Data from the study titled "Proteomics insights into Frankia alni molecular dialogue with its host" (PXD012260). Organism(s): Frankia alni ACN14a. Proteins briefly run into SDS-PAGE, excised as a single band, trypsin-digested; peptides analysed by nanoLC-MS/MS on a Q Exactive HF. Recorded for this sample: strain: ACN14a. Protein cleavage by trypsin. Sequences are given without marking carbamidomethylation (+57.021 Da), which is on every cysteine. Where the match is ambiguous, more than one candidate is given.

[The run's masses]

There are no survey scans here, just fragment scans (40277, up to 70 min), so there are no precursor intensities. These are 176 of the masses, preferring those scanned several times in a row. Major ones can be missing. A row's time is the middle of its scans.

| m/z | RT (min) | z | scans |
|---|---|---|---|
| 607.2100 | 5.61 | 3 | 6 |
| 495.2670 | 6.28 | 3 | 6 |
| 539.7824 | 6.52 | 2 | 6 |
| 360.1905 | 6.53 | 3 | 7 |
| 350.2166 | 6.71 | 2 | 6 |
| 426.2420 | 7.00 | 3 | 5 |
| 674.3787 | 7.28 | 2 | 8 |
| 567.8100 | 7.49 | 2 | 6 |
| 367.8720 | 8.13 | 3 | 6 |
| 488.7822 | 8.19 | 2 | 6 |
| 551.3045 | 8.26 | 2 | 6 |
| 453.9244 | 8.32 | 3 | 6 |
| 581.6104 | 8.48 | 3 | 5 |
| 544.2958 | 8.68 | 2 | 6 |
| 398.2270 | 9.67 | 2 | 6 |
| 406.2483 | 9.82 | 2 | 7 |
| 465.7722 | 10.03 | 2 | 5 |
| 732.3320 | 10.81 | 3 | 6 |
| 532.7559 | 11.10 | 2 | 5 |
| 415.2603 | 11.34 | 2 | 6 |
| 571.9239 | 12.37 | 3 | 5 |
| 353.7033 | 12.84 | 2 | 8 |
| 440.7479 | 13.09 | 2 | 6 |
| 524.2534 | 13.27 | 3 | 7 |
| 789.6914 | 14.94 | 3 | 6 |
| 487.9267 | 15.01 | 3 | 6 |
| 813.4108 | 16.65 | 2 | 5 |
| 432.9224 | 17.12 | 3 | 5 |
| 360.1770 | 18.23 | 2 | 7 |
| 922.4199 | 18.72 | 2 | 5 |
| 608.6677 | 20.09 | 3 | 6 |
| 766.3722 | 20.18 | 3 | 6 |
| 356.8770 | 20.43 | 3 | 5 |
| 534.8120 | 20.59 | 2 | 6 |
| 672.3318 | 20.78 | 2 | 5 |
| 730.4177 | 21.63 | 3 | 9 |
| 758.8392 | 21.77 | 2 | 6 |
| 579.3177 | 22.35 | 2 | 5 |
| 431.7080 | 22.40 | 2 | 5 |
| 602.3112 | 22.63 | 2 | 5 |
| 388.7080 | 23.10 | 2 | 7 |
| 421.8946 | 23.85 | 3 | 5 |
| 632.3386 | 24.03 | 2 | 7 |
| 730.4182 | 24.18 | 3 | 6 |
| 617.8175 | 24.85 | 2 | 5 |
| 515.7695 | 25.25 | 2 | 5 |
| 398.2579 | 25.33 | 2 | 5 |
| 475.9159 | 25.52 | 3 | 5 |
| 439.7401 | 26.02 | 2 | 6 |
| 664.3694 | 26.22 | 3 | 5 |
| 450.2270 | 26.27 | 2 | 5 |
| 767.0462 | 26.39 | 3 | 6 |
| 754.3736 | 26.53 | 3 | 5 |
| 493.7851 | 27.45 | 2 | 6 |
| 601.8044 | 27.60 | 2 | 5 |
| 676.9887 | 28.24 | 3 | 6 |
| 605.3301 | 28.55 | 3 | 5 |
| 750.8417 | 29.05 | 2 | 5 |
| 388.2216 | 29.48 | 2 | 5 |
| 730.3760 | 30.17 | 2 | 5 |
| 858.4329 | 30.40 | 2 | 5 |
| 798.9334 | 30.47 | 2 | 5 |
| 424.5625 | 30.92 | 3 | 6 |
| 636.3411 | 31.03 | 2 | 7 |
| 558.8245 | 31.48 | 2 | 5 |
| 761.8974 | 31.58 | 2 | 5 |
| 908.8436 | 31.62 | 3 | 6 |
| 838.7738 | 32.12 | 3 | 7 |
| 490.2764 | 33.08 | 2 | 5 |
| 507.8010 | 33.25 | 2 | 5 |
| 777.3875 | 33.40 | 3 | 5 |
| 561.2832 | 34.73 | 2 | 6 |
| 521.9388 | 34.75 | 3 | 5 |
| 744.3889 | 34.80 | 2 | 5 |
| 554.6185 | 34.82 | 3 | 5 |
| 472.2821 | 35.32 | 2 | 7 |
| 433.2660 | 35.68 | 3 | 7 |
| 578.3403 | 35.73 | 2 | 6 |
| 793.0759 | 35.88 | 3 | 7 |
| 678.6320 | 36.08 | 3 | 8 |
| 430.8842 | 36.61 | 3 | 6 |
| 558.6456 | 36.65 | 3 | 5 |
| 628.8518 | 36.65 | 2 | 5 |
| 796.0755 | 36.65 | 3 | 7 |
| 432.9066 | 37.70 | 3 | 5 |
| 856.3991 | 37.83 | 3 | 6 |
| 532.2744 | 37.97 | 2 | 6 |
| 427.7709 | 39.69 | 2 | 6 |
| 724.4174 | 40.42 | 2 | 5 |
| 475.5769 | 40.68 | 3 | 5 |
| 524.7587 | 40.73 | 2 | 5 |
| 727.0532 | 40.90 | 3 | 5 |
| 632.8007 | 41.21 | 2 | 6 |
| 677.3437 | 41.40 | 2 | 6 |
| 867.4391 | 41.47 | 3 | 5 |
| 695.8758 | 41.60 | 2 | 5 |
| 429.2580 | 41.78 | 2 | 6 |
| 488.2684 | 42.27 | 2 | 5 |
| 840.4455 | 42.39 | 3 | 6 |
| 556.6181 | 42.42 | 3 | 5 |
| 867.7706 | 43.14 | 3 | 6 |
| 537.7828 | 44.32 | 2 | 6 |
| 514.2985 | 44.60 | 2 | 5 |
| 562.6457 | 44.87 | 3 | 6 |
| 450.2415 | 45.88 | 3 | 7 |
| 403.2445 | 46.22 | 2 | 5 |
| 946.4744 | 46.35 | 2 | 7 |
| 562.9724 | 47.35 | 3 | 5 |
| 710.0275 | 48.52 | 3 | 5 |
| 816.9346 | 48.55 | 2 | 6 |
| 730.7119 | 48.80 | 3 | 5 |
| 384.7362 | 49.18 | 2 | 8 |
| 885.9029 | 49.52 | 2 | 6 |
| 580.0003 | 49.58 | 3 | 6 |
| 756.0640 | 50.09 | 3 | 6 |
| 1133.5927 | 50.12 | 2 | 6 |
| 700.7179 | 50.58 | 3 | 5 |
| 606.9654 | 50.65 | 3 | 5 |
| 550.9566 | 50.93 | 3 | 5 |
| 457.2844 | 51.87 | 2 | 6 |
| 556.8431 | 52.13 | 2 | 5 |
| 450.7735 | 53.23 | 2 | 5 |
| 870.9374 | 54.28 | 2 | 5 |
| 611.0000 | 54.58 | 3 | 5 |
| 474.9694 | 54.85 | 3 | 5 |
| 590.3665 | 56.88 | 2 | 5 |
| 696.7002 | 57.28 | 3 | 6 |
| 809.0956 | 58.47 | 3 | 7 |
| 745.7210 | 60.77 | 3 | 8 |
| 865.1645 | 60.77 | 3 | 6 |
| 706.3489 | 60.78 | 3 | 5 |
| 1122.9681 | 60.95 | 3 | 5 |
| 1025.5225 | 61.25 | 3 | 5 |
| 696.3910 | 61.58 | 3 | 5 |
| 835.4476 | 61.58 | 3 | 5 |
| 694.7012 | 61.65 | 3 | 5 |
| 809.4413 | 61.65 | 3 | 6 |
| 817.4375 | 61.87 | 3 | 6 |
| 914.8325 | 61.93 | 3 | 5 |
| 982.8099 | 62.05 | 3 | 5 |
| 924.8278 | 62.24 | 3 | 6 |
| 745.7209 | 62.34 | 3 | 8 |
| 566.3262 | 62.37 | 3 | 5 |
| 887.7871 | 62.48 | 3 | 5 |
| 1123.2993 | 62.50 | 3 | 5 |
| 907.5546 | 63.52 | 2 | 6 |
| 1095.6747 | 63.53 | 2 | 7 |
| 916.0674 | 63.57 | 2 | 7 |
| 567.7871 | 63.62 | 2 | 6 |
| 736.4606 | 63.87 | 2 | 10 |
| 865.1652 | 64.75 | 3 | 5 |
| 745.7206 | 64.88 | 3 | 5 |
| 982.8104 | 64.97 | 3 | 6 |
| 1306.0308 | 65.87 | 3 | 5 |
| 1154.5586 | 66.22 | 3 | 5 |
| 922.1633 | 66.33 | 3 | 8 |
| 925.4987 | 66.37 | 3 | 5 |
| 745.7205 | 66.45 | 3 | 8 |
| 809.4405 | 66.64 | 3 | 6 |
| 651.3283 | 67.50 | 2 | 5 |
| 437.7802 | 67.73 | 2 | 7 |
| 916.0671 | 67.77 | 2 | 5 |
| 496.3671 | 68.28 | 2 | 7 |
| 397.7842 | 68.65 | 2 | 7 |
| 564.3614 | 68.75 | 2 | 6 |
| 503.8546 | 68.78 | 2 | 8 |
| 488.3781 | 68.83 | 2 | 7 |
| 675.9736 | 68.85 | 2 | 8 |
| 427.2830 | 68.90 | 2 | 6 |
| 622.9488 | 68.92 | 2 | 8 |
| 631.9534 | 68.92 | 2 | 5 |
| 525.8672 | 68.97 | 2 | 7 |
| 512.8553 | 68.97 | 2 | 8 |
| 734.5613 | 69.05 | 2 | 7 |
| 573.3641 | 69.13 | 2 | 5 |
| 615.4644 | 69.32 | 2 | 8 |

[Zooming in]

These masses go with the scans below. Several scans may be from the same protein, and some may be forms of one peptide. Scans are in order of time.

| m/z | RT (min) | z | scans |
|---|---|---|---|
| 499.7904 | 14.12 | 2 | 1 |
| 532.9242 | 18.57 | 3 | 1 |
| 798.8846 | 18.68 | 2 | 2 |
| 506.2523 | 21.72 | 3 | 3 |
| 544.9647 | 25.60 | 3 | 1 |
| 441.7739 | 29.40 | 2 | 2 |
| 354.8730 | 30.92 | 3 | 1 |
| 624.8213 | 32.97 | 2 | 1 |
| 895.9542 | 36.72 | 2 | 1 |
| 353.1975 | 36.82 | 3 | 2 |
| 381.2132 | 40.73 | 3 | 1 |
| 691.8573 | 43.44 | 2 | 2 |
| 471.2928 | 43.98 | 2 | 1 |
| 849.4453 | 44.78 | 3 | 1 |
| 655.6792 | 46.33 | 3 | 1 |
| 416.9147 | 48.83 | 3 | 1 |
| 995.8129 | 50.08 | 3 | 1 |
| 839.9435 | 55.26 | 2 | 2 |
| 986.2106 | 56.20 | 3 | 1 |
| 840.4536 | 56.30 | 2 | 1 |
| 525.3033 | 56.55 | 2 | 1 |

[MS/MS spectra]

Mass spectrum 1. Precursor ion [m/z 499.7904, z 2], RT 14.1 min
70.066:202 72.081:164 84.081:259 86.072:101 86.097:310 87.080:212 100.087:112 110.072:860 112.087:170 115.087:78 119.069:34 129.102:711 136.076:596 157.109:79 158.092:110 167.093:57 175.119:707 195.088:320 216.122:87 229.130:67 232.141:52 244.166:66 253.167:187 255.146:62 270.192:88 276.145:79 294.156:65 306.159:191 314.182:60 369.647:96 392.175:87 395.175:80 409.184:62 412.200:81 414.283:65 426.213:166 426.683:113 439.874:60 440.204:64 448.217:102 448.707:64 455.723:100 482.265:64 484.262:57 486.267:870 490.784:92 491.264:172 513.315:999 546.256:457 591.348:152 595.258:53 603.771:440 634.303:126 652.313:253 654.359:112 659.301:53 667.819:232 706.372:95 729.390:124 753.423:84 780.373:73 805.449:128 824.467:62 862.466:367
Rank 1: LRTDPAVAR
Probability: 95%
From: 4-alpha-glucanotransferase (malQ, Q0RPM8)
Fragment assignments:
y1 +R: 175.119
y5: 513.315
y7 +TD: 729.390
b2 +LR: 270.192
b4 +TD: 486.267
b6 +PA: 654.359
b7 +V: 753.423
b8 +A: 824.467
y1-H2O: 157.109
y1-NH3: 158.092
y2-NH3: 229.130
y6-NH3^2: 306.159
b2-NH3: 253.167
parent-H2O^2: 490.784
imm P: 70.066
imm V: 72.081
imm L/I: 86.097
imm R-NH3: 112.087
Probable co-eluting peptide: HGVDTTTIR, charge 2, m/z 500.26; its peaks: b2 195.088, b3 294.156, b4 409.184, y5 591.348, y6 706.372, y8 862.466

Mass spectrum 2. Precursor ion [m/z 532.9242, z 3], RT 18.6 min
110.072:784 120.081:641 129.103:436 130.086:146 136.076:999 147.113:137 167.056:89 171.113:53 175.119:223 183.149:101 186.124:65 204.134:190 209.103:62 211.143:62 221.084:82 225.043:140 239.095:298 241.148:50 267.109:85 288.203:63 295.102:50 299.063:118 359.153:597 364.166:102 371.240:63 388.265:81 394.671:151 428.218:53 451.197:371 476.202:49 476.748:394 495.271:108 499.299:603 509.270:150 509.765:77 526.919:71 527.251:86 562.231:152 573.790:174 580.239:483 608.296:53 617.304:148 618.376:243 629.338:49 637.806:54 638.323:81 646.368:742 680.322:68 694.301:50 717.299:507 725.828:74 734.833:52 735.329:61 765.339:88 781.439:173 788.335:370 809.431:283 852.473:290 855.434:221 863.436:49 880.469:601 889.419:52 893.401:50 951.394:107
Rank 1: RLTQFYAHESCGK
Probability: 99%
From: NADH-quinone oxidoreductase subunit F (nuoF, Q0RRW3)
Fragment assignments:
y1 +K: 147.113
y2 +G: 204.134
y3 +C: 364.166
y4 +S: 451.197
y5 +E: 580.239
y6 +H: 717.299
y6^2: 359.153
y7 +A: 788.335
y7^2: 394.671
y8 +Y: 951.394
y8^2: 476.202
b3 +RLT: 371.240
b3^2: 186.124
b4 +Q: 499.299
b5 +F: 646.368
b6 +Y: 809.431
b7 +A: 880.469
b8^2 +H: 509.270
b9^2 +E: 573.790
b10^2 +S: 617.304
b12^2 +CG: 725.828
y1-H2O: 129.103
y1-NH3: 130.086
y5-H2O: 562.231
b4-H2O^2: 241.148
b5-NH3: 629.338
b7-NH3: 863.436
b10-H2O^2: 608.296
a5: 618.376
a6: 781.439
a7: 852.473
parent-H2O^3: 526.919
parent-NH3^3: 527.251
int AH: 209.103
int HE: 267.109
imm H: 110.072
imm F: 120.081
imm Y: 136.076

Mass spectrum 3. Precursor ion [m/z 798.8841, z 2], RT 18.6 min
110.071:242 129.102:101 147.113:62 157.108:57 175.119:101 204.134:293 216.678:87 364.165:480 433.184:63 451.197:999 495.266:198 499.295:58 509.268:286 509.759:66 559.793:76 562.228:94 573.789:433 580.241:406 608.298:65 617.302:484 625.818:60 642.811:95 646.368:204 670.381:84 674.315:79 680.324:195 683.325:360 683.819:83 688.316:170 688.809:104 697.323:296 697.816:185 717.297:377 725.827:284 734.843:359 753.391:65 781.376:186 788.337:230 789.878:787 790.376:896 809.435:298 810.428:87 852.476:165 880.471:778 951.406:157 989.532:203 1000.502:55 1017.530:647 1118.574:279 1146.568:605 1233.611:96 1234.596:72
The same neutral mass as scan 2, in a different charge state and at about the same time. Shared peaks include scan 2's y1, y2, y3, y4, y5, y6, y7 and y8.
Rank 1: RLTQFYAHESCGK
Probability: 99%
From: NADH-quinone oxidoreductase subunit F (nuoF, Q0RRW3)
Fragment assignments:
y1 +K: 147.113
y2 +G: 204.134
y3 +C: 364.165
y4 +S: 451.197
y5 +E: 580.241
y6 +H: 717.297
y7 +A: 788.337
y8 +Y: 951.406
b4: 499.295
b5 +F: 646.368
b6 +Y: 809.435
b7 +A: 880.471
b8 +H: 1017.530
b8^2: 509.268
b9 +E: 1146.568
b9^2: 573.789
b10 +S: 1233.611
b10^2: 617.302
b11^2 +C: 697.323
b12^2 +G: 725.827
y1-H2O: 129.102
y4-H2O: 433.184
y5-H2O: 562.228
b8-NH3: 1000.502
b10-H2O^2: 608.298
b11-H2O^2: 688.316
b11-NH3^2: 688.809
a7: 852.476
a8: 989.532
a9: 1118.574
parent-H2O^2: 789.878
parent-NH3^2: 790.376
imm H: 110.071

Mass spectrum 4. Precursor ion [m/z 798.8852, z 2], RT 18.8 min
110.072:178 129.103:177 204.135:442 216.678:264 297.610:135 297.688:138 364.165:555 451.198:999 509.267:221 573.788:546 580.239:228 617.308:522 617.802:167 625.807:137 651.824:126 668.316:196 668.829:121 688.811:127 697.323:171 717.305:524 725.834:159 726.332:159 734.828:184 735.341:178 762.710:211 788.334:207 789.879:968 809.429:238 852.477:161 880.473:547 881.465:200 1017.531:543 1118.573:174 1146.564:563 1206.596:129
Same precursor as scan 3 and at about the same time. Recurring here: that scan's b11^2, b12^2, y2, y3, y4, y5, y6 and y7.
Rank 1: RLTQFYAHESCGK
Probability: 99%
From: NADH-quinone oxidoreductase subunit F (nuoF, Q0RRW3)
Fragment assignments:
y2 +GK: 204.135
y3 +C: 364.165
y4 +S: 451.198
y5 +E: 580.239
y6 +H: 717.305
y7 +A: 788.334
b6: 809.429
b7 +A: 880.473
b8 +H: 1017.531
b8^2: 509.267
b9 +E: 1146.564
b9^2: 573.788
b10^2 +S: 617.308
b11^2 +C: 697.323
b12^2 +G: 725.834
y1-H2O: 129.103
b11-NH3^2: 688.811
a7: 852.477
a9: 1118.573
parent-H2O^2: 789.879
imm H: 110.072
b12^2 isotope: 726.332

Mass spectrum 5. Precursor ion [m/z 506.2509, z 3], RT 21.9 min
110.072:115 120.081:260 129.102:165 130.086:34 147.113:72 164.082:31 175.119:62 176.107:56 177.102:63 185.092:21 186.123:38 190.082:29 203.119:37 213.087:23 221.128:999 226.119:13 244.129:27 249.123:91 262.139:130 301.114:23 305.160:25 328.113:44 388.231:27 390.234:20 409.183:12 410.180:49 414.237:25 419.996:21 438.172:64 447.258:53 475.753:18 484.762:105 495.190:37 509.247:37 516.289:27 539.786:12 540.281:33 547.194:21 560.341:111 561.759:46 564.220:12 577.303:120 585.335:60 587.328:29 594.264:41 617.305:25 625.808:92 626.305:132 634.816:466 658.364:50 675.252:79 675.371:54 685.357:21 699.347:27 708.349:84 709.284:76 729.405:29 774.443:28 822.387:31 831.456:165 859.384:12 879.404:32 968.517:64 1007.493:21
Rank 1: RCDDQLAAAQAAAR
Probability: 90%
From: 4-alpha-glucanotransferase (malQ, Q0RPM8)
Fragment assignments:
y1 +R: 175.119
y4 +AAA: 388.231
y5 +Q: 516.289
y6 +A: 587.328
y7 +A: 658.364
y8 +A: 729.405
b4: 547.194
b5 +Q: 675.252

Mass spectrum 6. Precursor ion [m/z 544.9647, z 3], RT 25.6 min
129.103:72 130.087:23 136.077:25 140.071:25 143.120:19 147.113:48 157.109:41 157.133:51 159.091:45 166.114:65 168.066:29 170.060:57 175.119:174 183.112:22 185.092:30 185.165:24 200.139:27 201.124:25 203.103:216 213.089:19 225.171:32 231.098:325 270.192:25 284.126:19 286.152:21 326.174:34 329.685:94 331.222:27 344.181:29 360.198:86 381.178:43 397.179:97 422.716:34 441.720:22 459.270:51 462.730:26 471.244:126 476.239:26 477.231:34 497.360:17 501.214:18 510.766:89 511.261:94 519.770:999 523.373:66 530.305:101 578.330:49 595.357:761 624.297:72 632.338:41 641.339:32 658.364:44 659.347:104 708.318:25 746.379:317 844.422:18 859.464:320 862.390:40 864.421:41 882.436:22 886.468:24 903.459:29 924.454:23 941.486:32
Rank 1: RIPLDPPGEPTERR
Probability: 99%
From: 4-alpha-glucanotransferase (malQ, Q0RPM8)
Fragment assignments:
y1 +R: 175.119
y2 +R: 331.222
y2^2: 166.114
y5 +PTE: 658.364
y5^2: 329.685
y7 +GE: 844.422
y7^2: 422.716
y8 +P: 941.486
y8^2: 471.244
y9^2 +P: 519.770
b2 +RI: 270.192
b5 +PLD: 595.357
y1-H2O: 157.109
y5-NH3: 641.339
y8-NH3: 924.454
y8-NH3^2: 462.730
y9-H2O^2: 510.766
y9-NH3^2: 511.261
b5-NH3: 578.330
int DP-CO: 185.092
int TE-CO: 203.103
int DP: 213.089
int TE: 231.098
int PGE: 284.126
int ER: 286.152
int PLD: 326.174
int PPGE: 381.178

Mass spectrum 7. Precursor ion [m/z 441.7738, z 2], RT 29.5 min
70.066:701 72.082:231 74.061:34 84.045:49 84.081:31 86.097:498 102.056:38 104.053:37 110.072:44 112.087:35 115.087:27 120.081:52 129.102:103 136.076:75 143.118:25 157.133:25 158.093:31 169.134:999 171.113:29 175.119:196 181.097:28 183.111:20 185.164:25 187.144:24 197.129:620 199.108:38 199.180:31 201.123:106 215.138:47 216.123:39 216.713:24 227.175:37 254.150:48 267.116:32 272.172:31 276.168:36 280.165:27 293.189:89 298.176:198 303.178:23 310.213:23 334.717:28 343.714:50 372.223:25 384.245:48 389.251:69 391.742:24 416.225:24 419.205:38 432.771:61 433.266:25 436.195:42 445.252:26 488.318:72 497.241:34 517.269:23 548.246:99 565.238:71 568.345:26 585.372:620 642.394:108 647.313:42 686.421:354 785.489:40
Rank 1: PVTPVLTR
Probability: 99%
From: NADH-quinone oxidoreductase subunit F (nuoF, Q0RRW3)
Fragment assignments:
y1 +R: 175.119
y2 +T: 276.168
y3 +L: 389.251
y4 +V: 488.318
y5 +P: 585.372
y5^2: 293.189
y6 +T: 686.421
y6^2: 343.714
y7 +V: 785.489
b2 +PV: 197.129
b3 +T: 298.176
y1-NH3: 158.093
y3-NH3: 372.223
y5-NH3: 568.345
y7-H2O^2: 384.245
b3-H2O: 280.165
a2: 169.134
parent-H2O^2: 432.771
parent-NH3^2: 433.266
int TP-CO: 171.113
int TP-H2O: 181.097
int VT-H2O: 183.111
int LT-CO: 187.144
int TP: 199.108
int VT: 201.123
int LT: 215.138
int PVL: 310.213
imm P: 70.066
imm V: 72.082
imm T: 74.061
imm L/I: 86.097
imm R-NH3: 112.087

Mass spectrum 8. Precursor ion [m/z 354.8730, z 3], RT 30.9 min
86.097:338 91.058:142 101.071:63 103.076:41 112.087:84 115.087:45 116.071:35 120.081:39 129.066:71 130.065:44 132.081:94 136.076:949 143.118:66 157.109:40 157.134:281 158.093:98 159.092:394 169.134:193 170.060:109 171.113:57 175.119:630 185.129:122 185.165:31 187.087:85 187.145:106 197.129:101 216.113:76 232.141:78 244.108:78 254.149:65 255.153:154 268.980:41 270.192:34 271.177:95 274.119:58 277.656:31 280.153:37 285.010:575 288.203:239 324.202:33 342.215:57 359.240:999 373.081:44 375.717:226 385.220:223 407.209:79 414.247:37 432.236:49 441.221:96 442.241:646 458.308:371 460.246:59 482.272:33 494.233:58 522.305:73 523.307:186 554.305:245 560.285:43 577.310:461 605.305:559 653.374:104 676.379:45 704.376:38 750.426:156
Rank 1: RLDGYVALR
Probability: 99%
From: NADH-quinone oxidoreductase subunit F (nuoF, Q0RRW3)
Fragment assignments:
y1 +R: 175.119
y2 +L: 288.203
y3 +A: 359.240
y4 +V: 458.308
b2 +RL: 270.192
b3 +D: 385.220
b4 +G: 442.241
b5 +Y: 605.305
b6 +V: 704.376
y1-H2O: 157.109
y1-NH3: 158.093
y2-NH3: 271.177
y3-NH3: 342.215
a4: 414.247
a5: 577.310
a6: 676.379
int VA-CO: 143.118
int AL-CO: 157.134
int VA: 171.113
int AL: 185.129
imm L/I: 86.097
imm R-NH3: 112.087
imm Y: 136.076
Probable co-eluting peptide: AGWPVIHER, charge 3, m/z 355.53; its peaks: b2 129.066, y3 441.221, y4 554.305, y5 653.374, y6 750.426

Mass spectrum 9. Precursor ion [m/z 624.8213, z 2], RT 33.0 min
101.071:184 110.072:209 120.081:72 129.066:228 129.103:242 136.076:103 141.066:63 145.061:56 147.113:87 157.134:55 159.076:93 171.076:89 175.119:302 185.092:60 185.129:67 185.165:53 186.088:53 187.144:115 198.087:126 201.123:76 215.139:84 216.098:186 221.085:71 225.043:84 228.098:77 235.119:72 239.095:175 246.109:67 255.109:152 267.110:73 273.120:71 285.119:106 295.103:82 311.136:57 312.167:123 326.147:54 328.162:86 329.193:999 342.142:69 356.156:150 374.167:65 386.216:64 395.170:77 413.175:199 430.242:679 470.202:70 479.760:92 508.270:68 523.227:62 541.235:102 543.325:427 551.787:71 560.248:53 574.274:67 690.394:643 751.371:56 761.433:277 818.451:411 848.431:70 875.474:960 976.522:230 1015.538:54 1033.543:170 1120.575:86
Rank 1: GASGTGGAFLTPGR
Probability: 99%
From: 4-alpha-glucanotransferase (malQ, Q0RPM8)
Fragment assignments:
y1 +R: 175.119
y3 +PG: 329.193
y4 +T: 430.242
y5 +L: 543.325
y6 +F: 690.394
y7 +A: 761.433
y8 +G: 818.451
y9 +G: 875.474
y10 +T: 976.522
y11 +G: 1033.543
y12 +S: 1120.575
b2 +GA: 129.066
b3 +S: 216.098
b4 +G: 273.120
b5 +T: 374.167
y3-NH3: 312.167
y10-H2O^2: 479.760
y11-H2O: 1015.538
y11-H2O^2: 508.270
y12-H2O^2: 551.787
b3-H2O: 198.087
b4-H2O: 255.109
b5-H2O: 356.156
b6-H2O: 413.175
b7-H2O: 470.202
b8-H2O: 541.235
a2: 101.071
int AS-H2O: 141.066
int SG: 145.061
int AS: 159.076
int GGA: 186.088
int LT-CO: 187.144
int LT: 215.139
int SGT-H2O: 228.098
int SGT: 246.109
imm F: 120.081

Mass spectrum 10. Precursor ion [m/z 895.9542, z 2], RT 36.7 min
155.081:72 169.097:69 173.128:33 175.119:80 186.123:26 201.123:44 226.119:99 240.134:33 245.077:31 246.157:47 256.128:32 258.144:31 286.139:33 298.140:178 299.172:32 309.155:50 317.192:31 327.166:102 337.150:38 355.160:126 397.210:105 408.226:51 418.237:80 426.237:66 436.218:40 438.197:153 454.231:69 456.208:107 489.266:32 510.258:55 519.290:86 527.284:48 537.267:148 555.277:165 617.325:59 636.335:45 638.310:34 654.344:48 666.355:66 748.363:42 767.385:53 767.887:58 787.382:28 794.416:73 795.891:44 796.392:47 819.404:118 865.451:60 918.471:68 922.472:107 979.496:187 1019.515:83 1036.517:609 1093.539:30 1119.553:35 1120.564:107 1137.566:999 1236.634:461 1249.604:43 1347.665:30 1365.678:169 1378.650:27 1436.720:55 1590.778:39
Rank 1: VTGPAEVTGGGAQFTTAAR
Probability: 99%
From: 4-alpha-glucanotransferase (malQ, Q0RPM8)
Fragment assignments:
y1 +R: 175.119
y2 +A: 246.157
y3 +A: 317.192
y4 +T: 418.237
y5 +T: 519.290
y6 +F: 666.355
y7 +Q: 794.416
y8 +A: 865.451
y9 +G: 922.472
y10 +G: 979.496
y11 +G: 1036.517
y12 +T: 1137.566
y13 +V: 1236.634
y14 +E: 1365.678
y15 +A: 1436.720
y16^2 +P: 767.385
y17 +G: 1590.778
y17^2: 795.891
b2 +VT: 201.123
b3 +G: 258.144
b5 +PA: 426.237
b6 +E: 555.277
b7 +V: 654.344
y12-H2O: 1119.553
y14-H2O: 1347.665
y17-NH3^2: 787.382
b3-H2O: 240.134
b5-H2O: 408.226
b6-H2O: 537.267
b7-H2O: 636.335
a2: 173.128
a6: 527.284
int GP: 155.081
int PA: 169.097
int GPA: 226.119
int TGP: 256.128
int PAE: 298.140
int TGPA: 327.166
int GPAE: 355.160
int PAEV: 397.210
y16^2 isotope: 767.887
y17^2 isotope: 796.392
Probable co-eluting peptide: VADEEETTVAMGAAAAEK, charge 2, m/z 896.91; its peaks: b3 286.139, y5 489.266, y7 617.325, y8 748.363, y9 819.404, y10 918.471, y11 1019.515, y12 1120.564, y13 1249.604, y14 1378.650

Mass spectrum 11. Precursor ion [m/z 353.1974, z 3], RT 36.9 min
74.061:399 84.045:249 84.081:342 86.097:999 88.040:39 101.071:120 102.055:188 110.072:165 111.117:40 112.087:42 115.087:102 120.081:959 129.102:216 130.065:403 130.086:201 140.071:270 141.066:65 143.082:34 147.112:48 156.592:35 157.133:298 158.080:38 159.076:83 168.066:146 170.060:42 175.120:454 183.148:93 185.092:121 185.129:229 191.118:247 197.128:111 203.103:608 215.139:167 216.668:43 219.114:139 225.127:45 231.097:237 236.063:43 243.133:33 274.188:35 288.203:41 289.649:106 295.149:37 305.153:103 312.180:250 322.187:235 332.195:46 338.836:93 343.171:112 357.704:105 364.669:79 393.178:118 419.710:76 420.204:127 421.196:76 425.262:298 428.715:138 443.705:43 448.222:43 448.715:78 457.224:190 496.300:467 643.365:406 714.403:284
Rank 1: TELAFALHR
Probability: 99%
From: 4-alpha-glucanotransferase (malQ, Q0RPM8)
Fragment assignments:
y1 +R: 175.120
y2 +H: 312.180
y2^2: 156.592
y3 +L: 425.262
y4 +A: 496.300
y5 +F: 643.365
y5^2: 322.187
y6 +A: 714.403
y6^2: 357.704
b2 +TE: 231.097
y2-NH3: 295.149
a1: 74.061
a2: 203.103
int LA-CO: 157.133
int LA: 185.129
int AF-CO: 191.118
int EL-CO: 215.139
int AF: 219.114
int EL: 243.133
int LAF: 332.195
imm E-H2O: 84.045
imm L/I: 86.097
imm E: 102.055
imm H: 110.072
imm R-NH3: 112.087
imm F: 120.081

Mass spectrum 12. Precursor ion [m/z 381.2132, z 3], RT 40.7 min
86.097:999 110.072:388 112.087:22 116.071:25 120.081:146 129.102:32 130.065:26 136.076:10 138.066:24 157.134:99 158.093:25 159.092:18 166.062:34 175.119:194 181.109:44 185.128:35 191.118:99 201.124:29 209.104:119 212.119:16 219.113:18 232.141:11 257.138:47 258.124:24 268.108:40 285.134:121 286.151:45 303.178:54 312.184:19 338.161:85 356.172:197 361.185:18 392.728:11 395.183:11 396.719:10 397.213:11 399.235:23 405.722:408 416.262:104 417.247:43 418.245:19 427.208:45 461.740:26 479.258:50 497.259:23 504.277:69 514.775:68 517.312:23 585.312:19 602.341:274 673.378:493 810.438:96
Rank 1: IAFHAWLQR
Probability: 99%
From: 4-alpha-glucanotransferase (malQ, Q0RPM8)
Fragment assignments:
y1 +R: 175.119
y2 +Q: 303.178
y3 +L: 416.262
y4 +W: 602.341
y5 +A: 673.378
y6 +H: 810.438
y6^2: 405.722
y7^2 +F: 479.258
y8^2 +A: 514.775
b2 +IA: 185.128
y1-NH3: 158.093
y2-NH3: 286.151
y3-NH3: 399.235
y4-NH3: 585.312
y6-NH3^2: 397.213
a2: 157.134
int HA-CO: 181.109
int AF-CO: 191.118
int HA: 209.104
int AF: 219.113
int FH-CO: 257.138
int AW: 258.124
int FH: 285.134
int AFH: 356.172
int HAW: 395.183
int AFHA: 427.208
imm L/I: 86.097
imm H: 110.072
imm R-NH3: 112.087
imm F: 120.081
imm W: 159.092

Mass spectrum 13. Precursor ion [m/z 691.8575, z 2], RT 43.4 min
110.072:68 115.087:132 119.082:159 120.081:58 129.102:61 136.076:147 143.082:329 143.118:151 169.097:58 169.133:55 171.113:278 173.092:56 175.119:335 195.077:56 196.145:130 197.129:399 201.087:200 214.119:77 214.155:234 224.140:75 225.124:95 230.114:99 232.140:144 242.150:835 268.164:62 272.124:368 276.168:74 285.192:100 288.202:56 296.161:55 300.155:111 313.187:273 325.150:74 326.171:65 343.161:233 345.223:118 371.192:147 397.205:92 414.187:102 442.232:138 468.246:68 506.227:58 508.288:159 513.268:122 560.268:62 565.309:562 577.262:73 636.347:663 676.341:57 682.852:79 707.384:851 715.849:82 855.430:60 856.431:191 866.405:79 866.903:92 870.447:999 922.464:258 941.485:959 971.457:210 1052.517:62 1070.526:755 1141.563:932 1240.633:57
Rank 1: AAVAEAYAAGYLGR
Probability: 99%
From: NADH-quinone oxidoreductase subunit F (nuoF, Q0RRW3)
Fragment assignments:
y1 +R: 175.119
y2 +G: 232.140
y3 +L: 345.223
y4 +Y: 508.288
y5 +G: 565.309
y6 +A: 636.347
y7 +A: 707.384
y8 +Y: 870.447
y9 +A: 941.485
y10 +E: 1070.526
y11 +A: 1141.563
y12 +V: 1240.633
b2 +AA: 143.082
b3 +V: 242.150
b4 +A: 313.187
b5 +E: 442.232
b6 +A: 513.268
y10-H2O: 1052.517
b3-H2O: 224.140
a2: 115.087
a3: 214.155
a4: 285.192
parent-H2O^2: 682.852
int AV-CO: 143.118
int AV: 171.113
int AE-CO: 173.092
int AE: 201.087
int AEA: 272.124
int VAE: 300.155
int AVAE: 371.192
imm Y: 136.076

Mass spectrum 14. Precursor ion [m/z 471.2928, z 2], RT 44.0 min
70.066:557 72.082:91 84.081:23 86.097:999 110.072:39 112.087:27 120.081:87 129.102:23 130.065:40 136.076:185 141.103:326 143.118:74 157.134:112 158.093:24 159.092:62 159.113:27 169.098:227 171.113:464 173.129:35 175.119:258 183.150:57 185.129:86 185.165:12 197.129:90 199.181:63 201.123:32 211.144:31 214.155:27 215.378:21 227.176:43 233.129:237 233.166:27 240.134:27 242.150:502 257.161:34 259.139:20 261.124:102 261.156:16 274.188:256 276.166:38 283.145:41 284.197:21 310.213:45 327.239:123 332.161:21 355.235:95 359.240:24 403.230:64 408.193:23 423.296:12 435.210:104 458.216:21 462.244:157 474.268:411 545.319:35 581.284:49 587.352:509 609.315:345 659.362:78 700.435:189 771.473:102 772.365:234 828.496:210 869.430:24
Rank 1: LGALLAEVR
Probability: 99%
From: 4-alpha-glucanotransferase (malQ, Q0RPM8)
Fragment assignments:
y1 +R: 175.119
y2 +V: 274.188
y3 +E: 403.230
y4 +A: 474.268
y5 +L: 587.352
y6 +L: 700.435
y7 +A: 771.473
y8 +G: 828.496
b2 +LG: 171.113
b3 +A: 242.150
b4 +L: 355.235
y1-NH3: 158.093
y2-NH3: 257.161
a2: 143.118
a3: 214.155
a4: 327.239
int AL-CO: 157.134
int AL: 185.129
int LL-CO: 199.181
int LL: 227.176
imm V: 72.082
imm L/I: 86.097
imm R-NH3: 112.087
Probable co-eluting peptide: APYFWTR, charge 2, m/z 470.74; its peaks: b2 169.098, y2 276.166, b3 332.161, y3 462.244, y4 609.315, y6 869.430

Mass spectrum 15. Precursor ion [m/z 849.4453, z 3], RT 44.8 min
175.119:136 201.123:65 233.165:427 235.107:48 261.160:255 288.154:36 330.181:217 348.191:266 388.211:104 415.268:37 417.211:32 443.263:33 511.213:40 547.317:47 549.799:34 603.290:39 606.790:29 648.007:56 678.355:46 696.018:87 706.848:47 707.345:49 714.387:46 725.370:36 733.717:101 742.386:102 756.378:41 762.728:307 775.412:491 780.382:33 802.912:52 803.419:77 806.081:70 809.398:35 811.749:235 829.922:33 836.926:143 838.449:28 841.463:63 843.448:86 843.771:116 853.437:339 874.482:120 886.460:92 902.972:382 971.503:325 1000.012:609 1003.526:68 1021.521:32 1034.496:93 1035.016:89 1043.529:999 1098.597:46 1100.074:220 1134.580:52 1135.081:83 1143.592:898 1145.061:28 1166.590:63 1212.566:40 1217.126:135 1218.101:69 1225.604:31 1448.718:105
Rank 1: IFSLSGHVTRPGQYEVPMGTTLR
Probability: 99%
From: NADH-quinone oxidoreductase subunit F (nuoF, Q0RRW3)
Fragment assignments:
y1 +R: 175.119
y5: 547.317
y6 +M: 678.355
y7 +P: 775.412
y7^2: 388.211
y8 +V: 874.482
y9 +E: 1003.526
y10 +Y: 1166.590
y13 +PGQ: 1448.718
y14^2 +R: 802.912
y15^2 +T: 853.437
y16^2 +V: 902.972
y17^2 +H: 971.503
y18^2 +G: 1000.012
y19^2 +S: 1043.529
y20^2 +L: 1100.074
y20^3: 733.717
y21^2 +S: 1143.592
y21^3: 762.728
y22^2 +F: 1217.126
y22^3: 811.749
b2 +IF: 261.160
b3 +S: 348.191
b7: 742.386
b8 +V: 841.463
b10 +TR: 1098.597
b15^2: 836.926
b16^2 +V: 886.460
y19-NH3^2: 1035.016
y21-H2O^2: 1134.580
y21-NH3^2: 1135.081
b3-H2O: 330.181
b4-H2O: 443.263
a2: 233.165
parent-H2O^3: 843.448
parent-NH3^3: 843.771
int SL: 201.123
int FS: 235.107
int SLS: 288.154
y14^2 isotope: 803.419

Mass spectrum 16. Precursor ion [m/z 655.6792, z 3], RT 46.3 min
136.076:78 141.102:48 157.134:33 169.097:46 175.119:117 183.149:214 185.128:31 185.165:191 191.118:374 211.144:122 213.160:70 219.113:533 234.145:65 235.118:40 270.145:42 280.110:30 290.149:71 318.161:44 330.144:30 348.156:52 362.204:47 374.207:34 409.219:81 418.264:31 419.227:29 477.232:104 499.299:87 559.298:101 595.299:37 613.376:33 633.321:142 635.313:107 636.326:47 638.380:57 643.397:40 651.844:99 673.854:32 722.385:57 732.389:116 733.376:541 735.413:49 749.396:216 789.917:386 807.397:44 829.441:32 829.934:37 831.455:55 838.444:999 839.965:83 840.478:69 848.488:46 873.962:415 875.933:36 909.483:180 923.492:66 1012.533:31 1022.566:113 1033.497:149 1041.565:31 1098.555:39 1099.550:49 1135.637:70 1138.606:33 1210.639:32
Rank 1: FAAPLYLRPEATPEYAR
Probability: 99%
From: 4-alpha-glucanotransferase (malQ, Q0RPM8)
Fragment assignments:
y1 +R: 175.119
y3 +YA: 409.219
y5 +PE: 635.313
y5^2: 318.161
y7 +AT: 807.397
y9 +PE: 1033.497
y10^2 +R: 595.299
y11^2 +L: 651.844
y12^2 +Y: 733.376
y13^2 +L: 789.917
y14^2 +P: 838.444
y14^3: 559.298
y15^2 +A: 873.962
y16^2 +A: 909.483
b2 +FA: 219.113
b3 +A: 290.149
y14-H2O^2: 829.441
y14-NH3^2: 829.934
a2: 191.118
int AP-CO: 141.102
int AP: 169.097
int PL-CO: 183.149
int PL: 211.144
int ATP: 270.145
int PLY: 374.207
int PLYLR: 643.397
imm Y: 136.076

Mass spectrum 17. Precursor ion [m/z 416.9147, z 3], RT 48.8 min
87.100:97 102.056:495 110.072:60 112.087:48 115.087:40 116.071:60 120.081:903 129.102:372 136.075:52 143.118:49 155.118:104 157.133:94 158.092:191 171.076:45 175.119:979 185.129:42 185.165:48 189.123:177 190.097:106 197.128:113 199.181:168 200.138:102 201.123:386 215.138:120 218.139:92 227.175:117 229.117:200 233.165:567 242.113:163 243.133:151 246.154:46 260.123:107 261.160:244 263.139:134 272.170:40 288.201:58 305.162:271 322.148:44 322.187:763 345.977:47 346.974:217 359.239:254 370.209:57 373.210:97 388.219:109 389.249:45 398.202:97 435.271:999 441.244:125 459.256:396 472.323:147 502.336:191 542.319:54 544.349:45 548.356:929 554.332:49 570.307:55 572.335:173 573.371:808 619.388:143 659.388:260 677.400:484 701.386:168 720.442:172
Rank 1: AKSTALELLFR
Probability: 99%
From: 4-alpha-glucanotransferase (malQ, Q0RPM8)
Fragment assignments:
y1 +R: 175.119
y2 +F: 322.187
y3 +L: 435.271
y3^2: 218.139
y4 +L: 548.356
y5 +E: 677.400
b2 +AK: 200.138
b4 +ST: 388.219
b5 +A: 459.256
b6 +L: 572.335
b7 +E: 701.386
y1-NH3: 158.092
y2-NH3: 305.162
y5-H2O: 659.388
b4-H2O: 370.209
b5-H2O: 441.244
b6-H2O: 554.332
a6: 544.349
int AL-CO: 157.133
int AL: 185.129
int LL-CO: 199.181
int LE-CO: 215.138
int LL: 227.175
int STA-H2O: 242.113
int LE: 243.133
int STA: 260.123
int STAL: 373.210
imm E: 102.056
imm R-NH3: 112.087
imm F: 120.081
Probable co-eluting peptide: LFALITR, charge 2, m/z 417.27; its peaks: b2 261.160, y3 389.249, y4 502.336, y5 573.371, y6 720.442

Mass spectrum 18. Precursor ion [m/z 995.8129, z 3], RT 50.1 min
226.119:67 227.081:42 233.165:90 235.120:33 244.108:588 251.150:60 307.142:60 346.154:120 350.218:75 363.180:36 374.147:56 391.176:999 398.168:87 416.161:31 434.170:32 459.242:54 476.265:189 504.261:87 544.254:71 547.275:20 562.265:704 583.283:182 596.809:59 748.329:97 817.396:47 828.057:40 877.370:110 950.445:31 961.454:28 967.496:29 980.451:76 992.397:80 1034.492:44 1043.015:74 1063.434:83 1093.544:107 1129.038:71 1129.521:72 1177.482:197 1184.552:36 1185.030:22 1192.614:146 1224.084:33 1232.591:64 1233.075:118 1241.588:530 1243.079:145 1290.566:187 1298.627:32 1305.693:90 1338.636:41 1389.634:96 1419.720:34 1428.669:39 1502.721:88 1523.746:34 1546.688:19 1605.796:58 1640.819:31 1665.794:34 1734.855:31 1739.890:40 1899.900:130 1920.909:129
Rank 1: WGFIPQGDGKPHYLVINADEGEPGTCK
Probability: 99%
From: NADH-quinone oxidoreductase subunit F (nuoF, Q0RRW3)
Fragment assignments:
y2 +CK: 307.142
y5 +PGT: 562.265
y6^2 +E: 346.154
y7 +G: 748.329
y8 +E: 877.370
y9 +D: 992.397
y10 +A: 1063.434
y11 +N: 1177.482
y12 +I: 1290.566
y13 +V: 1389.634
y14 +L: 1502.721
y15 +Y: 1665.794
y17 +PH: 1899.900
y17^2: 950.445
y19^2 +GK: 1043.015
y21^2 +GD: 1129.038
y23^2 +PQ: 1241.588
b2 +WG: 244.108
b3 +F: 391.176
b4 +I: 504.261
y5-H2O: 544.254
y19-NH3^2: 1034.492
y22-NH3^2: 1184.552
y23-H2O^2: 1232.591
y23-NH3^2: 1233.075
a3: 363.180
a4: 476.265
int PQ: 226.119
int PH: 235.120
int PQGD: 398.168
int PGTC: 416.161
int PQGDGK: 583.283

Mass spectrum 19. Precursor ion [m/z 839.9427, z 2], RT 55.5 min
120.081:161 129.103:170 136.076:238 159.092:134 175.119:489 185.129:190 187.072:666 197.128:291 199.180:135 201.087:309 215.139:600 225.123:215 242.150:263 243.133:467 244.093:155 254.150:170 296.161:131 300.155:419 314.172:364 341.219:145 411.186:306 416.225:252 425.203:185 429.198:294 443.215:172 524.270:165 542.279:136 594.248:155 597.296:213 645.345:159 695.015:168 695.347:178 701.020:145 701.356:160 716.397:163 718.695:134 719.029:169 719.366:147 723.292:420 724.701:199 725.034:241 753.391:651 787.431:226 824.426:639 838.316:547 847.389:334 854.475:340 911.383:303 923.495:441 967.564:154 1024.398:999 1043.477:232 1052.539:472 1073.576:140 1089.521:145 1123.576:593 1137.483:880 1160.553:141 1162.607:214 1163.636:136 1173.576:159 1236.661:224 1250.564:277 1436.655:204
Rank 1: ELAELAEVAGVATSYR
Probability: 90%
From: 4-alpha-glucanotransferase (malQ, Q0RPM8)
Fragment assignments:
y1 +R: 175.119
y5: 597.296
y7 +GV: 753.391
y8 +A: 824.426
y9 +V: 923.495
y10 +E: 1052.539
y11 +A: 1123.576
y12 +L: 1236.661
b2 +EL: 243.133
b3 +A: 314.172
b4 +E: 443.215
b2-H2O: 225.123
b3-H2O: 296.161
b4-H2O: 425.203
a2: 215.139
int AEV: 300.155
imm Y: 136.076

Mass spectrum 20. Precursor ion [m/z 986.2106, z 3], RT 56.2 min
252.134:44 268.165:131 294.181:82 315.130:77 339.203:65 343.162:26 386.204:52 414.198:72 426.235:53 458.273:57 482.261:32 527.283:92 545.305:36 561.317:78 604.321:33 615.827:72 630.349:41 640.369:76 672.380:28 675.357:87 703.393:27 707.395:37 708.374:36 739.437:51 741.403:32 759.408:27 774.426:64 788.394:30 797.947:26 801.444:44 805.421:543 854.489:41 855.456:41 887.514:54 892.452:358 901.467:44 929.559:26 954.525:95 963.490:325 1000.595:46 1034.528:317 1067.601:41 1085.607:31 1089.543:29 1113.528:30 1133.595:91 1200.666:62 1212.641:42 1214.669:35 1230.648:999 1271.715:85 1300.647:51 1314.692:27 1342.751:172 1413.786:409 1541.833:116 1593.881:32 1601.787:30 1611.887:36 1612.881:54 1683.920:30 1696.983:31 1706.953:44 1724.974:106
Rank 1: AGADVLLVNPLHAAAPTLPVAASPYSPVSR with an M+2 precursor
Probability: 99%
From: 4-alpha-glucanotransferase (malQ, Q0RPM8)
Fragment assignments:
y4: 458.273
y5 +S: 545.305
y6 +Y: 708.374
y7 +P: 805.421
y8 +S: 892.452
y9 +A: 963.490
y10 +A: 1034.528
y11 +V: 1133.595
y12 +P: 1230.648
y12^2: 615.827
y15 +PTL: 1541.833
y16 +A: 1612.881
y17 +A: 1683.920
y24^2: 1214.669
b4: 315.130
b5 +V: 414.198
b6 +L: 527.283
b7 +L: 640.369
b8 +V: 739.437
b12: 1200.666
b13 +A: 1271.715
b14 +A: 1342.751
b15 +A: 1413.786
b15^2: 707.395
b17 +PT: 1611.887
b18 +L: 1724.974
y7-NH3: 788.394
y12-H2O: 1212.641
b17-H2O: 1593.881
b18-H2O: 1706.953
a5: 386.204
a18: 1696.983
int PVA: 268.165
int PVAA: 339.203
int GADV: 343.162
int PVAAS: 426.235
int PLHAAA: 561.317

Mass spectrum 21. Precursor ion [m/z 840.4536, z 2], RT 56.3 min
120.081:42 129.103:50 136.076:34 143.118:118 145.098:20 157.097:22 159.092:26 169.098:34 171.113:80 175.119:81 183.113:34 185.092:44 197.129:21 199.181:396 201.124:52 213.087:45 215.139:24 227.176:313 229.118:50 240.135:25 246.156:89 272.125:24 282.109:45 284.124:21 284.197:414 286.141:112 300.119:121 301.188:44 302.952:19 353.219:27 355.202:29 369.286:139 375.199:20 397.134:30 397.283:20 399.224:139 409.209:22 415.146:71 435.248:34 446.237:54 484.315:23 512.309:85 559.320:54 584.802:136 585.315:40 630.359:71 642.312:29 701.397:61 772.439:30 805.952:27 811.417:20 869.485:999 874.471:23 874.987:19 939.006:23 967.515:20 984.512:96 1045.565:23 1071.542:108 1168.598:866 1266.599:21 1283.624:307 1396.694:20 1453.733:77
Rank 1: LLGIDPSDPAAALAEAR
Probability: 99%
From: 4-alpha-glucanotransferase (malQ, Q0RPM8)
Fragment assignments:
y1 +R: 175.119
y2 +A: 246.156
y3 +E: 375.199
y4 +A: 446.237
y5 +L: 559.320
y6 +A: 630.359
y7 +A: 701.397
y8 +A: 772.439
y9 +P: 869.485
y9^2: 435.248
y10 +D: 984.512
y11 +S: 1071.542
y12 +P: 1168.598
y12^2: 584.802
y13 +D: 1283.624
y13^2: 642.312
y15 +GI: 1453.733
b2 +LL: 227.176
b3 +G: 284.197
b4 +I: 397.283
b5 +D: 512.309
b8 +PSD: 811.417
y13-NH3: 1266.599
a2: 199.181
a4: 369.286
a5: 484.315
int LG-CO: 143.118
int PS-CO: 157.097
int PA: 169.098
int LG: 171.113
int PS: 185.092
int ID-CO: 201.124
int DP: 213.087
int ID: 229.118
int PAA: 240.135
int AEA: 272.125
int DPS-H2O: 282.109
int DPA: 284.124
int GID: 286.141
int DPS: 300.119
int LGID: 399.224
int DPSD: 415.146

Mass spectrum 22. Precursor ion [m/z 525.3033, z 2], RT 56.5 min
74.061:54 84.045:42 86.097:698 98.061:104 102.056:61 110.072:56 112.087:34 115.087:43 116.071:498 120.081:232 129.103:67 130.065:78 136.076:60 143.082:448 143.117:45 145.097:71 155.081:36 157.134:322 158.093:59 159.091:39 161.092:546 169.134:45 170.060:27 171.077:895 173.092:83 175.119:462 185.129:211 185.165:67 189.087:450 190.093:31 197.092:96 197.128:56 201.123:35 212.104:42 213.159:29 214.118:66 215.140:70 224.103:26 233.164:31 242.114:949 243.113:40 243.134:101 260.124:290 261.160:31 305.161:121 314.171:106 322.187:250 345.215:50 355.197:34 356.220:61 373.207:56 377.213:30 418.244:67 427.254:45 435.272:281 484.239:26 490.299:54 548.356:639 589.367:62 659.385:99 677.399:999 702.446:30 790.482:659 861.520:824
Relative to scan 17, this peptide measures about 199.13 Da lighter. The peaks in common include that scan's y1, y2, y3, y4 and y5. Shifted by that mass: scan 17's b4 to 189.087 (b2 here), b5 to 260.124 (b3 here), b6 to 373.207 (b4 here).
Rank 1: STALELLFR
Probability: 99%
From: 4-alpha-glucanotransferase (malQ, Q0RPM8)
Fragment assignments:
y1 +R: 175.119
y2 +F: 322.187
y3 +L: 435.272
y4 +L: 548.356
y5 +E: 677.399
y6 +L: 790.482
y7 +A: 861.520
b2 +ST: 189.087
b3 +A: 260.124
b4 +L: 373.207
y1-NH3: 158.093
y2-NH3: 305.161
y3-NH3: 418.244
y5-H2O: 659.385
b2-H2O: 171.077
b3-H2O: 242.114
b4-H2O: 355.197
b5-H2O: 484.239
a2: 161.092
a4: 345.215
int TA-CO: 145.097
int TA-H2O: 155.081
int AL-CO: 157.134
int TA: 173.092
int AL: 185.129
int LE-CO: 215.140
int LF-CO: 233.164
int LE: 243.134
int LF: 261.160
int ALE: 314.171
int LEL: 356.220
int ALEL: 427.254
imm T: 74.061
imm E-H2O: 84.045
imm L/I: 86.097
imm E: 102.056
imm R-NH3: 112.087
imm F: 120.081
b2 isotope: 190.093

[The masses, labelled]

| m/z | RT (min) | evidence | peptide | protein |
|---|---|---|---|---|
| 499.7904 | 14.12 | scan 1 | LRTDPAVAR | malQ |
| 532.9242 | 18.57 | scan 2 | RLTQFYAHESCGK | nuoF |
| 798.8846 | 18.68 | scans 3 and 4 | RLTQFYAHESCGK | nuoF |
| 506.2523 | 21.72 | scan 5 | RCDDQLAAAQAAAR | malQ |
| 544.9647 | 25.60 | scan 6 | RIPLDPPGEPTERR | malQ |
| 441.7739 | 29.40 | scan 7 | PVTPVLTR | nuoF |
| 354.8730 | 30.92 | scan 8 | RLDGYVALR | nuoF |
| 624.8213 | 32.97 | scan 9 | GASGTGGAFLTPGR | malQ |
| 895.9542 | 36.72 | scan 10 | VTGPAEVTGGGAQFTTAAR | malQ |
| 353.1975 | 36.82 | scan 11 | TELAFALHR | malQ |
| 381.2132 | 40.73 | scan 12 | IAFHAWLQR | malQ |
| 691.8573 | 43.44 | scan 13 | AAVAEAYAAGYLGR | nuoF |
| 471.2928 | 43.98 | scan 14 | LGALLAEVR | malQ |
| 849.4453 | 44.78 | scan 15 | IFSLSGHVTRPGQYEVPMGTTLR | nuoF |
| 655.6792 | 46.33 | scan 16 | FAAPLYLRPEATPEYAR | malQ |
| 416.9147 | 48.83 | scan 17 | AKSTALELLFR | malQ |
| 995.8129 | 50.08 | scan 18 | WGFIPQGDGKPHYLVINADEGEPGTCK | nuoF |
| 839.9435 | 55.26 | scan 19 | ELAELAEVAGVATSYR | malQ |
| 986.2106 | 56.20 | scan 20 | AGADVLLVNPLHAAAPTLPVAASPYSPVSR with an M+2 precursor | malQ |
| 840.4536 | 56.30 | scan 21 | LLGIDPSDPAAALAEAR | malQ |
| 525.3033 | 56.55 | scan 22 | STALELLFR | malQ |

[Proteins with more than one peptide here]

- Scans 1, 5, 6, 9, 10, 11, 12, 14, 16, 17, 19, 20, 21 and 22: 14 peptides of 4-alpha-glucanotransferase (malQ, Q0RPM8). These scans cover residues 31-46, 66-82, 125-138, 229-258, 260-276, 310-320, 398-420, 666-693 and 746-777 of its 792 residues.
- Scans 2, 3, 4, 7, 8, 13, 15 and 18: 6 peptides of NADH-quinone oxidoreductase subunit F (nuoF, Q0RRW3). These scans cover residues 2-9, 24-32, 65-91, 136-149, 240-262 and 331-343 of its 443 residues.